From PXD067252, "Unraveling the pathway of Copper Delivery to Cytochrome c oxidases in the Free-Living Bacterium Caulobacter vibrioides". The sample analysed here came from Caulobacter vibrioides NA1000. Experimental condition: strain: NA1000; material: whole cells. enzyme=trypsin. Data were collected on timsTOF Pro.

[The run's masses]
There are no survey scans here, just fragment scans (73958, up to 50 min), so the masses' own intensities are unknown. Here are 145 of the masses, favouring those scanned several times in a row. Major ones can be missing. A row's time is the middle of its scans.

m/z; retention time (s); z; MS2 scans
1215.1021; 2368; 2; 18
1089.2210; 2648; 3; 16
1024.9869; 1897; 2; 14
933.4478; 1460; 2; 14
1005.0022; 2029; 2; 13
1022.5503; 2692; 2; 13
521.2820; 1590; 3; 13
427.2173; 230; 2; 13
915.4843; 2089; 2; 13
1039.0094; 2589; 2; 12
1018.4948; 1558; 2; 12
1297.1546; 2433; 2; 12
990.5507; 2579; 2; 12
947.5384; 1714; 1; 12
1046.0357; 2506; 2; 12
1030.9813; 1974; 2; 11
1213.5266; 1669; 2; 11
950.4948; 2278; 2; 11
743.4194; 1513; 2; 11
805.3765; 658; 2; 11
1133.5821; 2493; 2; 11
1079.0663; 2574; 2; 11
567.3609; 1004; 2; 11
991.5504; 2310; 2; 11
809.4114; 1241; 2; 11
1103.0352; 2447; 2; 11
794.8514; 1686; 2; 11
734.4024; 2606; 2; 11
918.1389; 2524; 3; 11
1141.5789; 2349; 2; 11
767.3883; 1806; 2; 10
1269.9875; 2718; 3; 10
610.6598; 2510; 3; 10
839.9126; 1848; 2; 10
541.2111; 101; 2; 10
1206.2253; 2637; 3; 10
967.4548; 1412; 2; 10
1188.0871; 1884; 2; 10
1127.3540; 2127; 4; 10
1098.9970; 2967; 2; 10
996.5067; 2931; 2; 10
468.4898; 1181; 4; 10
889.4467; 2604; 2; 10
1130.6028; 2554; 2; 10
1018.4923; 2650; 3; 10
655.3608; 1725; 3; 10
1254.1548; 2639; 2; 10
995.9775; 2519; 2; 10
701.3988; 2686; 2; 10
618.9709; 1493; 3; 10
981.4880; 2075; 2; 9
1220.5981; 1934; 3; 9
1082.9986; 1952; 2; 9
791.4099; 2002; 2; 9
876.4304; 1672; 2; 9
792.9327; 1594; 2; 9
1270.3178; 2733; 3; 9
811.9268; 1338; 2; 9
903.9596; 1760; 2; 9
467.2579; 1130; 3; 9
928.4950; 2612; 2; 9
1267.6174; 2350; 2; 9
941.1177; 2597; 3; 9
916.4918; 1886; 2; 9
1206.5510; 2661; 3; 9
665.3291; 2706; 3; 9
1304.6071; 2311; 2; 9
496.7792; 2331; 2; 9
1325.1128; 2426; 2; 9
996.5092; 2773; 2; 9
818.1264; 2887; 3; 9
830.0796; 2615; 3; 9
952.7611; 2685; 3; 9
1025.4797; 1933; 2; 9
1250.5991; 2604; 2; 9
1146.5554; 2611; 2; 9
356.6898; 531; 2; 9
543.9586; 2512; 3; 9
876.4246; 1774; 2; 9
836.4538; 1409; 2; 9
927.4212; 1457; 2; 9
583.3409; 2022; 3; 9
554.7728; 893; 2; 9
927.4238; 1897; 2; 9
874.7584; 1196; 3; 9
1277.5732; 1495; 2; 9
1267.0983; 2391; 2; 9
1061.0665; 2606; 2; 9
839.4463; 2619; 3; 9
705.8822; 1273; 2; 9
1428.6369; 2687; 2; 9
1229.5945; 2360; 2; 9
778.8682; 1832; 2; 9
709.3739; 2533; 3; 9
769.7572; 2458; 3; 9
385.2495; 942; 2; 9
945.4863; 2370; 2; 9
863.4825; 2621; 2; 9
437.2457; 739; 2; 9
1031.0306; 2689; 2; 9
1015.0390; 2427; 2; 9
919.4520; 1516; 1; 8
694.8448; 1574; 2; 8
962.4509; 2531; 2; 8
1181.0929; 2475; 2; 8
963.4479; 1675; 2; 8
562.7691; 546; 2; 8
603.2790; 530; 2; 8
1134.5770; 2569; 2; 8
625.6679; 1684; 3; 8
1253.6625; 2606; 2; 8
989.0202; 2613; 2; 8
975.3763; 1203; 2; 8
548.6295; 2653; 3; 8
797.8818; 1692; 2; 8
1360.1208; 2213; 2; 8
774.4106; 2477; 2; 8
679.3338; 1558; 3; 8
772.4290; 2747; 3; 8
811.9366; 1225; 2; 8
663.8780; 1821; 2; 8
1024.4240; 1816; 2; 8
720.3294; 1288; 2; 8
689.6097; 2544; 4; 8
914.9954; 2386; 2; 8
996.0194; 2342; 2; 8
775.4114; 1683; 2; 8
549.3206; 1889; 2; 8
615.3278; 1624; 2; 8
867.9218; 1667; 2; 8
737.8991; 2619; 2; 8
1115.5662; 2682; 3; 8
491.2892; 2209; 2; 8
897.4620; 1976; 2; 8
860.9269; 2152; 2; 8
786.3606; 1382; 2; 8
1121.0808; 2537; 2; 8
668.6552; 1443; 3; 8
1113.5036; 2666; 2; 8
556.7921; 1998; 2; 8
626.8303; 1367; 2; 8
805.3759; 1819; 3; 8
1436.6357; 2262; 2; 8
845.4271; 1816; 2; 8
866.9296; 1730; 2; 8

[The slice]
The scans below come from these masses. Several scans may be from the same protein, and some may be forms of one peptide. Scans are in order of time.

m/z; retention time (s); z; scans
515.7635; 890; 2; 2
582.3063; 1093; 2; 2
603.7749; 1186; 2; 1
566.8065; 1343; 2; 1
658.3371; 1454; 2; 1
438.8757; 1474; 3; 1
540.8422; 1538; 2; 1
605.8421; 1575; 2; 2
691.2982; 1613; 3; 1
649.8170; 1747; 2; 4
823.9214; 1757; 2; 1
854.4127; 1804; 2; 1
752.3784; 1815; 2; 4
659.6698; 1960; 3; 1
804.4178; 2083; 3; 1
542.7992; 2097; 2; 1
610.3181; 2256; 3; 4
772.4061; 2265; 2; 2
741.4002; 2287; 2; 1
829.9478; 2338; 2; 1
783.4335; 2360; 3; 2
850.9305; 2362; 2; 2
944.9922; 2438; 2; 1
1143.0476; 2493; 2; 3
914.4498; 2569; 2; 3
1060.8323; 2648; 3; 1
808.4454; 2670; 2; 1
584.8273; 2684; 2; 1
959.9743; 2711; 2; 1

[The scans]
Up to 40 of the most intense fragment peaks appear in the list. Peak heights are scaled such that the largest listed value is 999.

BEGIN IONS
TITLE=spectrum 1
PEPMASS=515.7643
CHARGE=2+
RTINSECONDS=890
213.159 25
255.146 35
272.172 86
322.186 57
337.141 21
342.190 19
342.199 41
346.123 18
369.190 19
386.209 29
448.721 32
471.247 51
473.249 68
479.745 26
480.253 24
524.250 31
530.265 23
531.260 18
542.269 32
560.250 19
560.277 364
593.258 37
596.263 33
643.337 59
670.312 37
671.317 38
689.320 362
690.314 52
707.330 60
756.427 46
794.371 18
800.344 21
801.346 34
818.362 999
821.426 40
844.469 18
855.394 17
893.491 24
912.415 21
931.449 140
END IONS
Top hit: VLEESSNPR
ID confidence: 99%
Marked peaks: {"b2": 213.16, "y2-NH3": 255.15, "y2": 272.17, "b3": 342.20, "internal EES": 346.12, "y3-NH3": 369.19, "y3": 386.21, "b4": 471.25, "y4": 473.25, "y5-H2O": 542.27, "y5": 560.28, "y6-H2O": 671.32, "y6": 689.32, "y7-H2O": 800.34, "y7-NH3": 801.35, "y7": 818.36, "y8": 931.45}

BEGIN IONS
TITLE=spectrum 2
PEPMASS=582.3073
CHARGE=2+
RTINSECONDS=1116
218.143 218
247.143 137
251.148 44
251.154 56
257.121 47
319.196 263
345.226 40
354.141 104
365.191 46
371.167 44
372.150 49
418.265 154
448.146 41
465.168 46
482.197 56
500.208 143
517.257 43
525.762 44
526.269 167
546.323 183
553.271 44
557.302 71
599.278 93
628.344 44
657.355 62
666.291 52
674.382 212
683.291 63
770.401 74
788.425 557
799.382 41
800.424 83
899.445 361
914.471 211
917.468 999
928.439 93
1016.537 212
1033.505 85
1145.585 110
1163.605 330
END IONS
Top hit: FVENQQVTAK
ID confidence: 99%
Marked peaks: {"b2": 247.14, "y3": 319.20, "internal ENQ-H2O": 354.14, "internal NQQ": 371.17, "internal ENQ": 372.15, "y4": 418.27, "internal ENQQ": 500.21, "y5": 546.32, "y6-NH3": 657.36, "y6": 674.38, "y7": 788.43, "y8": 917.47, "y9": 1016.54, "precursor": 1163.61}

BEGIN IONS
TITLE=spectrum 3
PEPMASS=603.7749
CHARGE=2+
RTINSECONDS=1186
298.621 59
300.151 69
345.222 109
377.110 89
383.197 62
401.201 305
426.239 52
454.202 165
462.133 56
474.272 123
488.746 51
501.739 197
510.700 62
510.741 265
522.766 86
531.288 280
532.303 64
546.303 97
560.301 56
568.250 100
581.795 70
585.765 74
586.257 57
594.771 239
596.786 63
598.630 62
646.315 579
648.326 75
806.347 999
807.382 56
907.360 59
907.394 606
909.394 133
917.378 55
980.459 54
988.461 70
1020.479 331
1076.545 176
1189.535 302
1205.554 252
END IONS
Top hit: GELTC(cam)DGEAVR
ID confidence: 99%
Marked peaks: {"b3": 300.15, "y3": 345.22, "internal TC(cam)D": 377.11, "b4-H2O": 383.20, "b4": 401.20, "y8++": 454.20, "y4": 474.27, "y9-H2O++": 501.74, "y9++": 510.74, "y5": 531.29, "precursor-H2O++": 594.77, "y6": 646.32, "y7": 806.35, "y8": 907.39, "y9": 1020.48}

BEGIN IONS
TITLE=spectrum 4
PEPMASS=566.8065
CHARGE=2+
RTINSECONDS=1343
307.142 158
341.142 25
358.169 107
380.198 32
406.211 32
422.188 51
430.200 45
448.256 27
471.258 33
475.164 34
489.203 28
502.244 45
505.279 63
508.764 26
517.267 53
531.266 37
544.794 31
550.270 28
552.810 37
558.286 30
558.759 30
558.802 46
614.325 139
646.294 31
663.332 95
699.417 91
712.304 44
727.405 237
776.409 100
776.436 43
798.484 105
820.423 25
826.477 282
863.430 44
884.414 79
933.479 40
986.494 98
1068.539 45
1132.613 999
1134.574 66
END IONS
Top hit: RASDALLVC(cam)K
ID confidence: 90%
Marked peaks: {"y2": 307.14, "y3": 406.21, "b4": 430.20, "precursor-NH3++": 558.29, "b6": 614.33, "b7": 727.41, "a8": 798.48, "b8": 826.48, "b9": 986.49, "precursor": 1132.61}

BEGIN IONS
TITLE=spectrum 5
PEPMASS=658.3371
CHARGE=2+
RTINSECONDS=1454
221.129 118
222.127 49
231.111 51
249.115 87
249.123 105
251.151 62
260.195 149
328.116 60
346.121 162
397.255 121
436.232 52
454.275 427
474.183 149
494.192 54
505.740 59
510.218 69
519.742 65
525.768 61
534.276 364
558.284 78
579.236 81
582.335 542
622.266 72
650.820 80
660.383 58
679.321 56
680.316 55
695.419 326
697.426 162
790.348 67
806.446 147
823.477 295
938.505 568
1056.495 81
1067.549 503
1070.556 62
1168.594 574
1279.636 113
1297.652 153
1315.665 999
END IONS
Top hit: FTEDQLQGHIK
ID confidence: 99%
Marked peaks: {"a2": 221.13, "b2-H2O": 231.11, "b2": 249.12, "internal HI": 251.15, "y2": 260.20, "internal TED-H2O": 328.12, "internal TED": 346.12, "y3": 397.26, "internal LQGH": 436.23, "y4": 454.28, "internal TEDQ": 474.18, "y9-NH3++": 525.77, "y9++": 534.28, "y5": 582.34, "y6": 695.42, "y7-NH3": 806.45, "y7": 823.48, "y8": 938.51, "y9": 1067.55, "y10": 1168.59, "precursor": 1315.67}

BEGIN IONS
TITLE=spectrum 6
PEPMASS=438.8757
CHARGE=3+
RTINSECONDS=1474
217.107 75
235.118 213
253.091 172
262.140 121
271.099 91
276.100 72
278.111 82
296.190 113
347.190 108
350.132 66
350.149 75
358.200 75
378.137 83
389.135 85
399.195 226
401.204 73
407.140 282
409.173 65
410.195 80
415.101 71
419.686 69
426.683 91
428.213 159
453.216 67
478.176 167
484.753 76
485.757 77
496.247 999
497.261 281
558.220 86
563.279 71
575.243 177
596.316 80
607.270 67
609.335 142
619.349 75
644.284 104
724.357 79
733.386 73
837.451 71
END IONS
Top hit: M(ox)MQALDIPHDK
ID confidence: 65%
Also possible: MM(ox)QALDIPHDK (confidence 30%)
Marked peaks for the leading candidate: {"internal PH": 235.12, "internal HD": 253.09, "y2": 262.14, "b3-H2O": 389.14, "y3": 399.20, "b3": 407.14, "internal QALD": 428.21, "b4": 478.18, "y4": 496.25, "y5": 609.34, "y6": 724.36, "y7": 837.45}

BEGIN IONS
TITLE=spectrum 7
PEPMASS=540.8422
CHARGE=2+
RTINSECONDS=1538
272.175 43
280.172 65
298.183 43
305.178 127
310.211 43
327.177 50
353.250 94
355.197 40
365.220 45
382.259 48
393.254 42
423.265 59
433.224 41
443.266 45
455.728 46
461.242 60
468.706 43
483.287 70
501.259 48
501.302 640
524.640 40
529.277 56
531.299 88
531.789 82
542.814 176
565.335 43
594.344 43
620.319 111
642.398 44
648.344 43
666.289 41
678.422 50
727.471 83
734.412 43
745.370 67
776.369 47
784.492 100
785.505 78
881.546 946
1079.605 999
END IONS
Top hit: AKPGLLPVTGK
ID confidence: 99%
Marked peaks: {"y3": 305.18, "internal LPV": 310.21, "internal PVTG": 355.20, "y5-H2O": 483.29, "y5": 501.30, "y7": 727.47, "y8": 784.49, "y9": 881.55}

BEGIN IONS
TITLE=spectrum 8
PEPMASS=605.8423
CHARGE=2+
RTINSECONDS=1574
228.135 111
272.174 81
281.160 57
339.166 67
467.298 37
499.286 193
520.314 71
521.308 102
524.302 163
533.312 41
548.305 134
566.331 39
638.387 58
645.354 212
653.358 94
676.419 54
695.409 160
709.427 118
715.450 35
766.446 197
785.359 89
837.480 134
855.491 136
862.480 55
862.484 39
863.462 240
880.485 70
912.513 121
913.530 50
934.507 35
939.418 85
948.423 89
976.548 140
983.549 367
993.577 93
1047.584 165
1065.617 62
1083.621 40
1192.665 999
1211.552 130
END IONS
Top hit: unidentified

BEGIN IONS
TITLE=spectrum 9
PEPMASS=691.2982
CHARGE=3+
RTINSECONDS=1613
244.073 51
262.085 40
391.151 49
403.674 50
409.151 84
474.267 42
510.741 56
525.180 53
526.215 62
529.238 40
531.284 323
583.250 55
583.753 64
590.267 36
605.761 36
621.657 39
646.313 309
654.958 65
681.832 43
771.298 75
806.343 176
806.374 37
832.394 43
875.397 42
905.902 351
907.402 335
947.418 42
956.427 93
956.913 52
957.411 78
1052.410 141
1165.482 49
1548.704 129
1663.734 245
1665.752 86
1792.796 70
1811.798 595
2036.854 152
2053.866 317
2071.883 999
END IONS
Against scan 3, this peptide measures about 865.34 Da heavier. Recurring here: that scan's y4, y5, y6, y7, y8 and y9++. Shifted by that mass: scan 3's b3 to 1165.48 (b10 here).
Top hit: C(cam)TFDADRGELTC(cam)DGEAVR
ID confidence: 99%
Marked peaks: {"b2-H2O": 244.07, "b2": 262.09, "y7++": 403.67, "b3": 409.15, "y4": 474.27, "y9++": 510.74, "y5": 531.28, "b10++": 583.25, "b10++ isotope": 583.75, "y6": 646.31, "y12++": 681.83, "b13++": 771.30, "y7": 806.34, "y16++": 905.90, "y8": 907.40, "y17-H2O++": 947.42, "y17++": 956.43, "b9": 1052.41, "b10": 1165.48, "y14": 1548.70, "y15": 1663.73, "y16-H2O": 1792.80, "precursor": 2071.88}

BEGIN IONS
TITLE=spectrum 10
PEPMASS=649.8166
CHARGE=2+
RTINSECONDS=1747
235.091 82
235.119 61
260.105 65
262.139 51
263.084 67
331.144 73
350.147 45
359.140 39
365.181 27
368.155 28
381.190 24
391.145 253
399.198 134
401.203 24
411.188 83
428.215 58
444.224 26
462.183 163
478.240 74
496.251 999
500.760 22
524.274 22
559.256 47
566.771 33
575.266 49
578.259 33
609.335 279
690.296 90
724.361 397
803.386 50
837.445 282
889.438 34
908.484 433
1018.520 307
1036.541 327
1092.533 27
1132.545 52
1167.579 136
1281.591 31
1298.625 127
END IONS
Top hit: MMQALDIPHDK
ID confidence: 99%
Marked peaks: {"a2": 235.09, "internal PH": 235.12, "internal MQ": 260.11, "y2": 262.14, "b2": 263.08, "internal MQA": 331.14, "internal PHD": 350.15, "y3-H2O": 381.19, "b3": 391.15, "y3": 399.20, "internal QALD": 428.22, "internal MQAL": 444.22, "b4": 462.18, "y4-H2O": 478.24, "y4": 496.25, "b5": 575.27, "y5": 609.34, "b6": 690.30, "y6": 724.36, "b7": 803.39, "y7": 837.45, "y8": 908.48, "y9": 1036.54, "y10": 1167.58, "precursor": 1298.63}

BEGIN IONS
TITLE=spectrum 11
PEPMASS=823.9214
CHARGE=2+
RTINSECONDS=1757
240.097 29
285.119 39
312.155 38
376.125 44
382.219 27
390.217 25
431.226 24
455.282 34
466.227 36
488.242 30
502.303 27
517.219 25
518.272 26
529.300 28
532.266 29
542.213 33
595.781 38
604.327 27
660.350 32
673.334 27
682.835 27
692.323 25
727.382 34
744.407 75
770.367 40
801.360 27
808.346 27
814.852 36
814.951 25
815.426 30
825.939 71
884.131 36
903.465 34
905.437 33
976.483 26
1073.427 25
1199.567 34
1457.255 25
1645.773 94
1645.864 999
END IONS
Top hit: IVAFANGAPM(ox)PSAQTR
ID confidence: 60%
Marked peaks: {"b5": 502.30, "b8-NH3": 727.38, "b8": 744.41, "y12-NH3": 1199.57}

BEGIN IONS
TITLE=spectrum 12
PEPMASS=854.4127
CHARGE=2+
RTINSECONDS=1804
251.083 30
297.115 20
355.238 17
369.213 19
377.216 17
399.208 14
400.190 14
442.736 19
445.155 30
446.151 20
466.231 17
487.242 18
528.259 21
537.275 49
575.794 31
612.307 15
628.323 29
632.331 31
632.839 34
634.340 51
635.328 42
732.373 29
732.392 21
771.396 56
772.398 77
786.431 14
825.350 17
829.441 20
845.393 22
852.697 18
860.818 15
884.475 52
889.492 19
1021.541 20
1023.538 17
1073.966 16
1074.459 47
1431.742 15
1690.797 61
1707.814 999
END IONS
Top hit: EDAELEHIHWATTR
ID confidence: 90%
Marked peaks: {"y3": 377.22, "y7++": 442.74, "b4": 445.16, "y9++": 575.79, "y10++": 632.33, "y5": 634.34, "y12++": 732.37, "y6": 771.40, "precursor-H2O++": 845.39, "y7": 884.48, "y8": 1021.54, "precursor": 1707.81}

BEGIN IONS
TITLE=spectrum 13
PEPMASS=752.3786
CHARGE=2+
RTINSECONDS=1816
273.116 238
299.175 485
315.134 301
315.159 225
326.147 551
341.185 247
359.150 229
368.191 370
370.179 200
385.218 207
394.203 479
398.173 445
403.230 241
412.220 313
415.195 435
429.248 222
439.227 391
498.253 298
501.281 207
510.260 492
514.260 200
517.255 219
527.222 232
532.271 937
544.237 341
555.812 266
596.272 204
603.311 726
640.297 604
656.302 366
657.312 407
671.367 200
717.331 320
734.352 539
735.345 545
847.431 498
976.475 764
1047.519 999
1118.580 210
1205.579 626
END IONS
Top hit: INASAAELMAEQQK
ID confidence: 99%
Marked peaks: {"b3": 299.18, "b4-H2O": 368.19, "y3-H2O": 385.22, "y3": 403.23, "b5-H2O": 439.23, "b6-H2O": 510.26, "y4-H2O": 514.26, "y4": 532.27, "y5": 603.31, "b7-NH3": 640.30, "b7": 657.31, "y6-NH3": 717.33, "y6": 734.35, "y7": 847.43, "y8": 976.48, "y9": 1047.52, "y11": 1205.58}

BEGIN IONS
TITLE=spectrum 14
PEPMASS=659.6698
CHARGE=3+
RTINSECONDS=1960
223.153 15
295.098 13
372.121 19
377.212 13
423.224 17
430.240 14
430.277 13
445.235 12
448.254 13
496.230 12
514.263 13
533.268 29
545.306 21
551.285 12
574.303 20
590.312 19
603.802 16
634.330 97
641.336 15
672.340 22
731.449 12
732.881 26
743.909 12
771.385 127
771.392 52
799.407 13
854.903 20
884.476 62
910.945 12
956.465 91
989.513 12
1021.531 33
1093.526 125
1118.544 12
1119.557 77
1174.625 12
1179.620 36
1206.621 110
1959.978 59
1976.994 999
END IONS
Compared with scan 12, this peptide measures about 269.18 Da heavier. The peaks in common include scan 12's y3, y5, y6, y7 and y8.
Top hit: LREDAELEHIHWATTR
ID confidence: 90%
Marked peaks: {"y3": 377.21, "y4-H2O": 430.24, "y4": 448.25, "internal HWAT": 496.23, "b4": 514.26, "b10++": 603.80, "y5": 634.33, "b11++": 672.34, "y6": 771.39, "y7": 884.48, "b8": 956.47, "y8": 1021.53, "b9": 1093.53, "b10": 1206.62, "precursor": 1976.99}

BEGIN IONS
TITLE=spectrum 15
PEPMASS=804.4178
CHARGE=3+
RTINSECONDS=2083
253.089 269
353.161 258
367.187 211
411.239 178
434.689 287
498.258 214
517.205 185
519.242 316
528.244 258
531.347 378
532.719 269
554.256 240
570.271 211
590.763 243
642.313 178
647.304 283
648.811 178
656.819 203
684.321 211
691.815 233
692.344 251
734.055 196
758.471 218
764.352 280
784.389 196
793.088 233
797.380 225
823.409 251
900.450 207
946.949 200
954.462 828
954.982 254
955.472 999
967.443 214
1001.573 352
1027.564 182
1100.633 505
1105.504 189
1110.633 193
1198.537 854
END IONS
Top hit: VNHVHHAGN(deam)SSGIVDGAAGVLIGTK
ID confidence: 55%
Also possible: VN(deam)HVHHAGNSSGIVDGAAGVLIGTK (confidence 30%)
Marked peaks for the leading candidate: {"y5": 531.35, "b5-NH3": 570.27, "b12-H2O++": 590.76, "b13-H2O++": 647.30, "y8": 758.47, "b9": 967.44, "y11": 1001.57, "y12": 1100.63, "b12": 1198.54}

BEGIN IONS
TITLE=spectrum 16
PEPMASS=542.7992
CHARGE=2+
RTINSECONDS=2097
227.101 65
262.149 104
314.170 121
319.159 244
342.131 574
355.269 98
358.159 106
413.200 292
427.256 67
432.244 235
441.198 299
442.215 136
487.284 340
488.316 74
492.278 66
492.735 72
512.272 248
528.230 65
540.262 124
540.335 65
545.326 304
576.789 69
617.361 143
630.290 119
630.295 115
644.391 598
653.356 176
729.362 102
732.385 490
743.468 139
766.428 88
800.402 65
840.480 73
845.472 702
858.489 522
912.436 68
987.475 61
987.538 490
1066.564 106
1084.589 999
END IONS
Top hit: PEDVVLLDGK
ID confidence: 99%
Marked peaks: {"b2": 227.10, "internal DVV": 314.17, "y3": 319.16, "b3": 342.13, "a4": 413.20, "internal DVVL": 427.26, "y4": 432.24, "b4": 441.20, "a5": 512.27, "b5": 540.26, "y5": 545.33, "y6": 644.39, "b6": 653.36, "y7": 743.47, "b7": 766.43, "y8-H2O": 840.48, "y8": 858.49, "y9": 987.54, "precursor": 1084.59}

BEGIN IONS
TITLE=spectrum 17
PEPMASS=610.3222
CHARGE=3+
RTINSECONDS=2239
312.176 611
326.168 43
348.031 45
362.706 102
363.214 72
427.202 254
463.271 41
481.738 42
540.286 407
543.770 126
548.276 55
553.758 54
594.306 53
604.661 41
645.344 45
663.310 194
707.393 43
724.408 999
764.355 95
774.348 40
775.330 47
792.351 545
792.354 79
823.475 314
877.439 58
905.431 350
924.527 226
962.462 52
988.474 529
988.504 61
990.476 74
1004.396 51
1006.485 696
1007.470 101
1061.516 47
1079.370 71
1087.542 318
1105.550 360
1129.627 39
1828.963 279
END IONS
Top hit: ERVYDELTVLAIDHR
ID confidence: 99%
Marked peaks: {"y2": 312.18, "y6++": 362.71, "y3": 427.20, "y4": 540.29, "b4": 548.28, "y5-NH3": 594.31, "b11++": 645.34, "b5": 663.31, "y6-NH3": 707.39, "y6": 724.41, "a6": 764.36, "b6-H2O": 774.35, "b6-NH3": 775.33, "b6": 792.35, "y7": 823.48, "a7": 877.44, "b7": 905.43, "y8": 924.53, "b8-H2O": 988.47, "b8": 1006.49, "b9-H2O": 1087.54, "b9": 1105.55}

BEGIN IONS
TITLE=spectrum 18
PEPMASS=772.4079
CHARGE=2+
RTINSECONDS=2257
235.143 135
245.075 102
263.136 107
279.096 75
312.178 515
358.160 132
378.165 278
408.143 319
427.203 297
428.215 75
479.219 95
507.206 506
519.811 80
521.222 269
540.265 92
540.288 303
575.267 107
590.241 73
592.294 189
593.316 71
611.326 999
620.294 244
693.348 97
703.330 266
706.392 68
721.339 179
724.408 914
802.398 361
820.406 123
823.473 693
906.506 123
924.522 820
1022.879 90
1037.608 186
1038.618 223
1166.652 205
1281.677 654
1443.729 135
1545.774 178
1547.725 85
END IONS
Against scan 17, the neutral mass is about 285.14 Da lighter. Shared peaks include scan 17's y2, y3, y4, y6, y7 and y8. Shifted by that mass: that scan's b4 to 263.14 (b2 here), b5 to 378.17 (b3 here), b6 to 507.21 (b4 here), b7 to 620.29 (b5 here), b8 to 721.34 (b6 here).
Top hit: VYDELTVLAIDHR
ID confidence: 99%
Marked peaks: {"a2": 235.14, "internal DE": 245.08, "b2": 263.14, "internal YD": 279.10, "y2": 312.18, "internal DEL": 358.16, "b3": 378.17, "y3": 427.20, "b4": 507.21, "internal YDEL": 521.22, "y4": 540.29, "a5": 592.29, "y5-H2O": 593.32, "y5": 611.33, "b5": 620.29, "a6": 693.35, "b6-H2O": 703.33, "y6-H2O": 706.39, "b6": 721.34, "y6": 724.41, "b7-H2O": 802.40, "b7": 820.41, "y7": 823.47, "y8-H2O": 906.51, "y8": 924.52, "y9": 1037.61, "y9 isotope": 1038.62, "y10": 1166.65, "y11": 1281.68}

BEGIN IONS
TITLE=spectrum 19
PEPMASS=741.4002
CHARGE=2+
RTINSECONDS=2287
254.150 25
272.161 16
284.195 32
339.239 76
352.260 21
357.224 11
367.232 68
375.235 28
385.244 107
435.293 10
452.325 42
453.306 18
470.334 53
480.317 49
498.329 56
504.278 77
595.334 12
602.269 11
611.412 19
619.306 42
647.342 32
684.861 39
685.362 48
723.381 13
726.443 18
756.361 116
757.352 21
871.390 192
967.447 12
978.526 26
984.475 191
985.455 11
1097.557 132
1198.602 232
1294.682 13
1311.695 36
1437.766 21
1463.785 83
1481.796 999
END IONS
Top hit: LGLTLLDHDETVR
ID confidence: 99%
Marked peaks: {"internal GLT-H2O": 254.15, "internal GLT": 272.16, "b3": 284.20, "y3-H2O": 357.22, "b4-H2O": 367.23, "y3": 375.24, "b4": 385.24, "a5": 470.33, "b5-H2O": 480.32, "b5": 498.33, "y4": 504.28, "b6": 611.41, "y5": 619.31, "y11-H2O++": 647.34, "y12++": 684.86, "y12++ isotope": 685.36, "b7": 726.44, "y6": 756.36, "y7": 871.39, "y8-NH3": 967.45, "b9": 978.53, "y8": 984.48, "y9": 1097.56, "y10": 1198.60, "y11": 1311.70, "precursor": 1481.80}

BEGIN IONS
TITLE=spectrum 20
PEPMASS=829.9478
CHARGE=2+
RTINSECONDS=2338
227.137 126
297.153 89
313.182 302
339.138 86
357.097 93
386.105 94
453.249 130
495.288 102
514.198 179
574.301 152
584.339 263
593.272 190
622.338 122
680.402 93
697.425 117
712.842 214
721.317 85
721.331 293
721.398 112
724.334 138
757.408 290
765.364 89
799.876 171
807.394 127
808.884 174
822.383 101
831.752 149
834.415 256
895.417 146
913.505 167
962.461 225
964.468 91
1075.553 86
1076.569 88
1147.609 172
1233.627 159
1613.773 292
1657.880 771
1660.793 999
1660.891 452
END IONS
Top hit: LQALSAIQIGAMDATR
ID confidence: 90%
Marked peaks: {"b5-H2O": 495.29, "b6": 584.34, "y5": 593.27, "b7-NH3": 680.40, "b7": 697.43, "y7": 721.33, "y8": 834.42, "y10": 1075.55, "y12": 1233.63}

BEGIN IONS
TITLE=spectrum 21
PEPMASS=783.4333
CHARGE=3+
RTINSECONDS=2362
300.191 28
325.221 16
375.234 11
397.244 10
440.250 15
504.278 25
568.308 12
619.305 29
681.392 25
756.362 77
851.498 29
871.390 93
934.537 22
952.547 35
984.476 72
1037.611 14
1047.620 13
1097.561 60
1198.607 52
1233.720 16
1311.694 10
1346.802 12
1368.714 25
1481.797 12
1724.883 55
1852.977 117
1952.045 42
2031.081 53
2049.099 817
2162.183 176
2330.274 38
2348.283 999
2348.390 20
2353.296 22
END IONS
Relative to scan 19, the neutral mass is about 866.49 Da heavier. Recurring here: that scan's y4, y5, y6, y7, y8, y9, y10 and y11.
Top hit: SVIPVKDQLGLTLLDHDETVR
ID confidence: 99%
Marked peaks: {"b3": 300.19, "internal PVK": 325.22, "y3": 375.23, "b4": 397.24, "internal PVKD": 440.25, "y4": 504.28, "internal PVKDQ": 568.31, "y5": 619.31, "internal PVKDQL": 681.39, "y6": 756.36, "y7": 871.39, "y8": 984.48, "y9": 1097.56, "y10": 1198.61, "b12-H2O": 1233.72, "y11": 1311.69, "b13-H2O": 1346.80, "y12": 1368.71, "y13": 1481.80, "y15": 1724.88, "y16": 1852.98, "y17": 1952.05, "y18-H2O": 2031.08, "y18": 2049.10, "y19": 2162.18, "precursor": 2348.28}

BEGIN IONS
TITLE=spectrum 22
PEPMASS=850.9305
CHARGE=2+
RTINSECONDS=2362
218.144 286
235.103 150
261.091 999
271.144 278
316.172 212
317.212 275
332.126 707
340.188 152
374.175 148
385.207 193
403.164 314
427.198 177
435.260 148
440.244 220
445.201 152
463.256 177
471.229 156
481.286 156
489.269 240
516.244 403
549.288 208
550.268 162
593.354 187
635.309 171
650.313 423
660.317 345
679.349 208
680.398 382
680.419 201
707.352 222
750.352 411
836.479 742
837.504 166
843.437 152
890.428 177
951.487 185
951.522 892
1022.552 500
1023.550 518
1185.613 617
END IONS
Top hit: AIMEAYADGVSLYVAK
ID confidence: 90%
Marked peaks: {"b3": 316.17, "internal MEA": 332.13, "internal IME": 374.18, "b4-H2O": 427.20, "y4-NH3": 463.26, "b5": 516.24, "y6": 680.40, "b7": 750.35, "y8": 836.48, "y9": 951.52, "y10": 1022.55, "y10 isotope": 1023.55, "y11": 1185.61}

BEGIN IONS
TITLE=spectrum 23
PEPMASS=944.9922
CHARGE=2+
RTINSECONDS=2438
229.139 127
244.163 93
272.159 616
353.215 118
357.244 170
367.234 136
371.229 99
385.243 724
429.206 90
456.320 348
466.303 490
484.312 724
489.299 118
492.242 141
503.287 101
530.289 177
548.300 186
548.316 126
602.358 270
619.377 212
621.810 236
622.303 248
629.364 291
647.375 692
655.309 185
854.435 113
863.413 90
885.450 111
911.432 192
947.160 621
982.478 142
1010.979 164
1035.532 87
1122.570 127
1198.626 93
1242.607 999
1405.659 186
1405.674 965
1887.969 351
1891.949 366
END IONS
Top hit: GTLLVYPYAGYGSLTASR
ID confidence: 85%
Marked peaks: {"a3": 244.16, "b3": 272.16, "b4-H2O": 367.23, "b4": 385.24, "a5": 456.32, "b5-H2O": 466.30, "b5": 484.31, "y5-NH3": 530.29, "a6": 619.38, "y12++": 621.81, "b6-H2O": 629.36, "b6": 647.38, "y8": 854.44, "b11": 1198.63, "y12": 1242.61, "y13": 1405.67}

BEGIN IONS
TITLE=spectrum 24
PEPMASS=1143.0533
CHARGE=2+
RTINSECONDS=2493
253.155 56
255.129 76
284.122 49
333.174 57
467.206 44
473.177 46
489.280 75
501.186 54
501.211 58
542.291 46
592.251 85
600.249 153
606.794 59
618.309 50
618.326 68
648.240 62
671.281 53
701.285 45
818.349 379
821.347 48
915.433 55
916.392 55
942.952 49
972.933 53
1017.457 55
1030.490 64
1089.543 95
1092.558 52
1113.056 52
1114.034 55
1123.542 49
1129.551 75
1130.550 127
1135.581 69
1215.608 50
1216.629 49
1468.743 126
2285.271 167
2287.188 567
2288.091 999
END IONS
Top hit: GPEGC(cam)VAFPGAIPDALDEGVSAR
ID confidence: 90%
Marked peaks: {"b3": 284.12, "y5": 489.28, "b5": 501.19, "b6": 600.25, "y6": 618.33, "b7": 671.28, "b8": 818.35, "y11": 1129.55}

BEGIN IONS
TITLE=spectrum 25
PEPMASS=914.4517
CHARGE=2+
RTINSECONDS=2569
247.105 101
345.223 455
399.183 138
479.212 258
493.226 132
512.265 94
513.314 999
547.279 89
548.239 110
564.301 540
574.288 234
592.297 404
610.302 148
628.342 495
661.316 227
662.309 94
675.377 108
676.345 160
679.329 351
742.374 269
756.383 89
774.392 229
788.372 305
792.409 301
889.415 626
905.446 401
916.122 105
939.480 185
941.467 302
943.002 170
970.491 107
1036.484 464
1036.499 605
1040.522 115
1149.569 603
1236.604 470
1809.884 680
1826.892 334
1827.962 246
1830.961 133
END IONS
Top hit: VYTDLSLFTC(cam)DPALGR
ID confidence: 99%
Marked peaks: {"y3": 345.22, "b4": 479.21, "internal YTDL": 493.23, "y5": 513.31, "a5": 564.30, "b5-H2O": 574.29, "b5": 592.30, "y6": 628.34, "b6-H2O": 661.32, "b6": 679.33, "b7-H2O": 774.39, "y7": 788.37, "b7": 792.41, "y8": 889.42, "precursor-H2O++": 905.45, "b8": 939.48, "y9": 1036.48, "b9": 1040.52, "y10": 1149.57, "y11": 1236.60}

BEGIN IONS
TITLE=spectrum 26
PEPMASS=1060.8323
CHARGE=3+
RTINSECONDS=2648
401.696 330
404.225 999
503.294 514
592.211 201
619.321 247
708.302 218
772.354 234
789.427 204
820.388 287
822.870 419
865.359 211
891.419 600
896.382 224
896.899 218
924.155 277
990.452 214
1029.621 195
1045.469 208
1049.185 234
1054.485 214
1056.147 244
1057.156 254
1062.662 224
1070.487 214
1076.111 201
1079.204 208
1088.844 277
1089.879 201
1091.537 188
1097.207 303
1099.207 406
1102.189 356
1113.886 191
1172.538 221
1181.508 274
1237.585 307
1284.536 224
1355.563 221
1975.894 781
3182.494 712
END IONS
Top hit: GSTTMQTLASLNPSFTGM(ox)GEM(ox)AFDAVVTQR
ID confidence: 90%
Marked peaks: {"y3": 404.23, "y4": 503.29, "y14++": 772.35, "b8": 820.39, "y15++": 822.87, "b9": 891.42, "y19++": 1045.47, "b11": 1091.54, "y22-NH3++": 1172.54, "y23++": 1237.59, "y18": 1975.89}

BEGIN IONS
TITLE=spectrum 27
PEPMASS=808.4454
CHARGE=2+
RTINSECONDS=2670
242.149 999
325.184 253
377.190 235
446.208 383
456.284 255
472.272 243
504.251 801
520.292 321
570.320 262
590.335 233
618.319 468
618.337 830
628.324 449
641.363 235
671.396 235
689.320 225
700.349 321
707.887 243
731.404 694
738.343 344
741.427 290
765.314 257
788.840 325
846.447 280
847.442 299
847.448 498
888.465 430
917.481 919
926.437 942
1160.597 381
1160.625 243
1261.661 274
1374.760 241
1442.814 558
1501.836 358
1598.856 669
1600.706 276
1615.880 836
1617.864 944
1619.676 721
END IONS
Top hit: GLALTSGGLEVLQAMR
ID confidence: 90%
Marked peaks: {"b3": 242.15, "y3": 377.19, "b5": 456.28, "y5": 618.34, "y7": 846.45, "y11": 1160.60, "y12": 1261.66, "y13": 1374.76, "precursor": 1615.88}
Looks chimeric with: TLEGVEAWIEAGVSR, 2+, precursor 808.92. Ions: y6 618.32, b7 700.35, y7 731.40, y8 917.48

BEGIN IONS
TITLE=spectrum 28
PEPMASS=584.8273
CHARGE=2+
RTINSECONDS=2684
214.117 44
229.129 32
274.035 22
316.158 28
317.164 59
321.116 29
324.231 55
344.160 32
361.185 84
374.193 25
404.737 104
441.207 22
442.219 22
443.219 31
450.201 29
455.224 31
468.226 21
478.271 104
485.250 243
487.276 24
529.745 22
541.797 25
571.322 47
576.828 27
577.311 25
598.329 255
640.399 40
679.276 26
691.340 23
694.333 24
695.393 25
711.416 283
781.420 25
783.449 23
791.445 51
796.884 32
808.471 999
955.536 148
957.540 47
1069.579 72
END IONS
Top hit: VNFPLIFYR
ID confidence: 99%
Marked peaks: {"b2": 214.12, "b3-NH3": 344.16, "b3": 361.19, "y6++": 404.74, "b4-NH3": 441.21, "y3-NH3": 468.23, "y7++": 478.27, "y3": 485.25, "b5": 571.32, "y4": 598.33, "y5": 711.42, "y6-NH3": 791.45, "y6": 808.47, "y7": 955.54, "y8": 1069.58}

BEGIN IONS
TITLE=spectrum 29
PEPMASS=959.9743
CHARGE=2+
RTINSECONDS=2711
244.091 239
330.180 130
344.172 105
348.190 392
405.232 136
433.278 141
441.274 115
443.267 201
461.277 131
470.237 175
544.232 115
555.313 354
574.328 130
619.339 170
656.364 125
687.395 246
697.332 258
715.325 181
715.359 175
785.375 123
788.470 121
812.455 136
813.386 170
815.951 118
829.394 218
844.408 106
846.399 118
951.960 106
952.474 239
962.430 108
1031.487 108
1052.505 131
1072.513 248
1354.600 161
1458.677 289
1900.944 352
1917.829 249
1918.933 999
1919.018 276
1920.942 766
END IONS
Top hit: FLSISANNLDEFYMVR
ID confidence: 90%
Marked peaks: {"b3-H2O": 330.18, "b3": 348.19, "y3": 405.23, "a4": 433.28, "b4-H2O": 443.27, "b4": 461.28, "b6": 619.34, "y5": 715.36, "y6": 844.41, "y8": 1072.51, "y11-NH3": 1354.60, "y12": 1458.68, "precursor": 1918.93}

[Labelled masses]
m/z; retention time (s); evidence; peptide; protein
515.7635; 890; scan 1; VLEESSNPR; ppk1
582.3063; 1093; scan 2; FVENQQVTAK; iolC
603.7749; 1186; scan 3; GELTC(cam)DGEAVR; Two-component response regulator petR (A0A0H3CC56)
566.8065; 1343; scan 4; RASDALLVC(cam)K; iolC
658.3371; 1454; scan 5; FTEDQLQGHIK; Penicillin acylase (A0A0H3C741)
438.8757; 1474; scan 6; M(ox)MQALDIPHDK (site uncertain); 3-ketoacyl-CoA thiolase (A0A0H3C565)
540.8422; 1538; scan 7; AKPGLLPVTGK; Penicillin acylase (A0A0H3C741)
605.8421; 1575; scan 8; unknown; -
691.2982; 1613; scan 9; C(cam)TFDADRGELTC(cam)DGEAVR; Two-component response regulator petR (A0A0H3CC56)
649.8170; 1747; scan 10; MMQALDIPHDK; 3-ketoacyl-CoA thiolase (A0A0H3C565)
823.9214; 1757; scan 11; IVAFANGAPM(ox)PSAQTR (uncertain); ppk1, if the peptide is right
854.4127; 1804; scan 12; EDAELEHIHWATTR; iolC
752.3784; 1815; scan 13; INASAAELMAEQQK; ppk1
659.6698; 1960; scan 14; LREDAELEHIHWATTR; iolC
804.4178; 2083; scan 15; VNHVHHAGN(deam)SSGIVDGAAGVLIGTK (site uncertain); 3-ketoacyl-CoA thiolase (A0A0H3C565)
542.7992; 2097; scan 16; PEDVVLLDGK; ppk1
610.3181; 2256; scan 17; ERVYDELTVLAIDHR; iolC
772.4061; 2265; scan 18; VYDELTVLAIDHR; iolC
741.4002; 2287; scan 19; LGLTLLDHDETVR; 3-ketoacyl-CoA thiolase (A0A0H3C565)
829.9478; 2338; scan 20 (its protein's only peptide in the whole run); LQALSAIQIGAMDATR; Ice nucleation protein (A0A0H3C9Q3) (rests on one peptide)
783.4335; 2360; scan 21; SVIPVKDQLGLTLLDHDETVR; 3-ketoacyl-CoA thiolase (A0A0H3C565)
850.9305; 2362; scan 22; AIMEAYADGVSLYVAK; Penicillin acylase (A0A0H3C741)
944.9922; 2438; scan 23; GTLLVYPYAGYGSLTASR; -
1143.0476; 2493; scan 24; GPEGC(cam)VAFPGAIPDALDEGVSAR; iolC
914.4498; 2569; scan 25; VYTDLSLFTC(cam)DPALGR; ppk1
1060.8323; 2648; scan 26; GSTTMQTLASLNPSFTGM(ox)GEM(ox)AFDAVVTQR; 3-ketoacyl-CoA thiolase (A0A0H3C565)
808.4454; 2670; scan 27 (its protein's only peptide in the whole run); GLALTSGGLEVLQAMR; LysR-family transcriptional regulator (A0A0H3C926) (rests on one peptide)
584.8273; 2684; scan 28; VNFPLIFYR; iolC
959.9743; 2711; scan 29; FLSISANNLDEFYMVR; ppk1

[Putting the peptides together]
- Scans 1, 13, 16, 25 and 29: 5 peptides of Polyphosphate kinase (ppk1, A0A0H3C7E3). These scans cover residues 47-55, 64-79, 108-121, 311-320 and 492-507 of its 738 residues. Scan 11 may belong here too.
- Scans 2, 4, 12, 14, 17, 18, 24 and 28: 8 peptides of 5-dehydro-2-deoxygluconokinase IolC (iolC, A0A0H3C6B4). These scans cover residues 105-113, 190-199, 235-244, 246-268 and 341-371 of its 642 residues.
- Scans 3 and 9: 2 peptides of Two-component response regulator petR (CCNA_03026, A0A0H3CC56). These scans cover residues 145-162 of its 233 residues.
- Scans 5, 7 and 22: 3 peptides of Penicillin acylase (CCNA_01077, A0A0H3C741). These scans cover residues 132-147, 152-162 and 682-692 of its 700 residues.
- Scans 6, 10, 15, 19, 21 and 26: 5 peptides of 3-ketoacyl-CoA thiolase (CCNA_00075, A0A0H3C565). These scans cover residues 189-239, 246-270 and 335-345 of its 401 residues.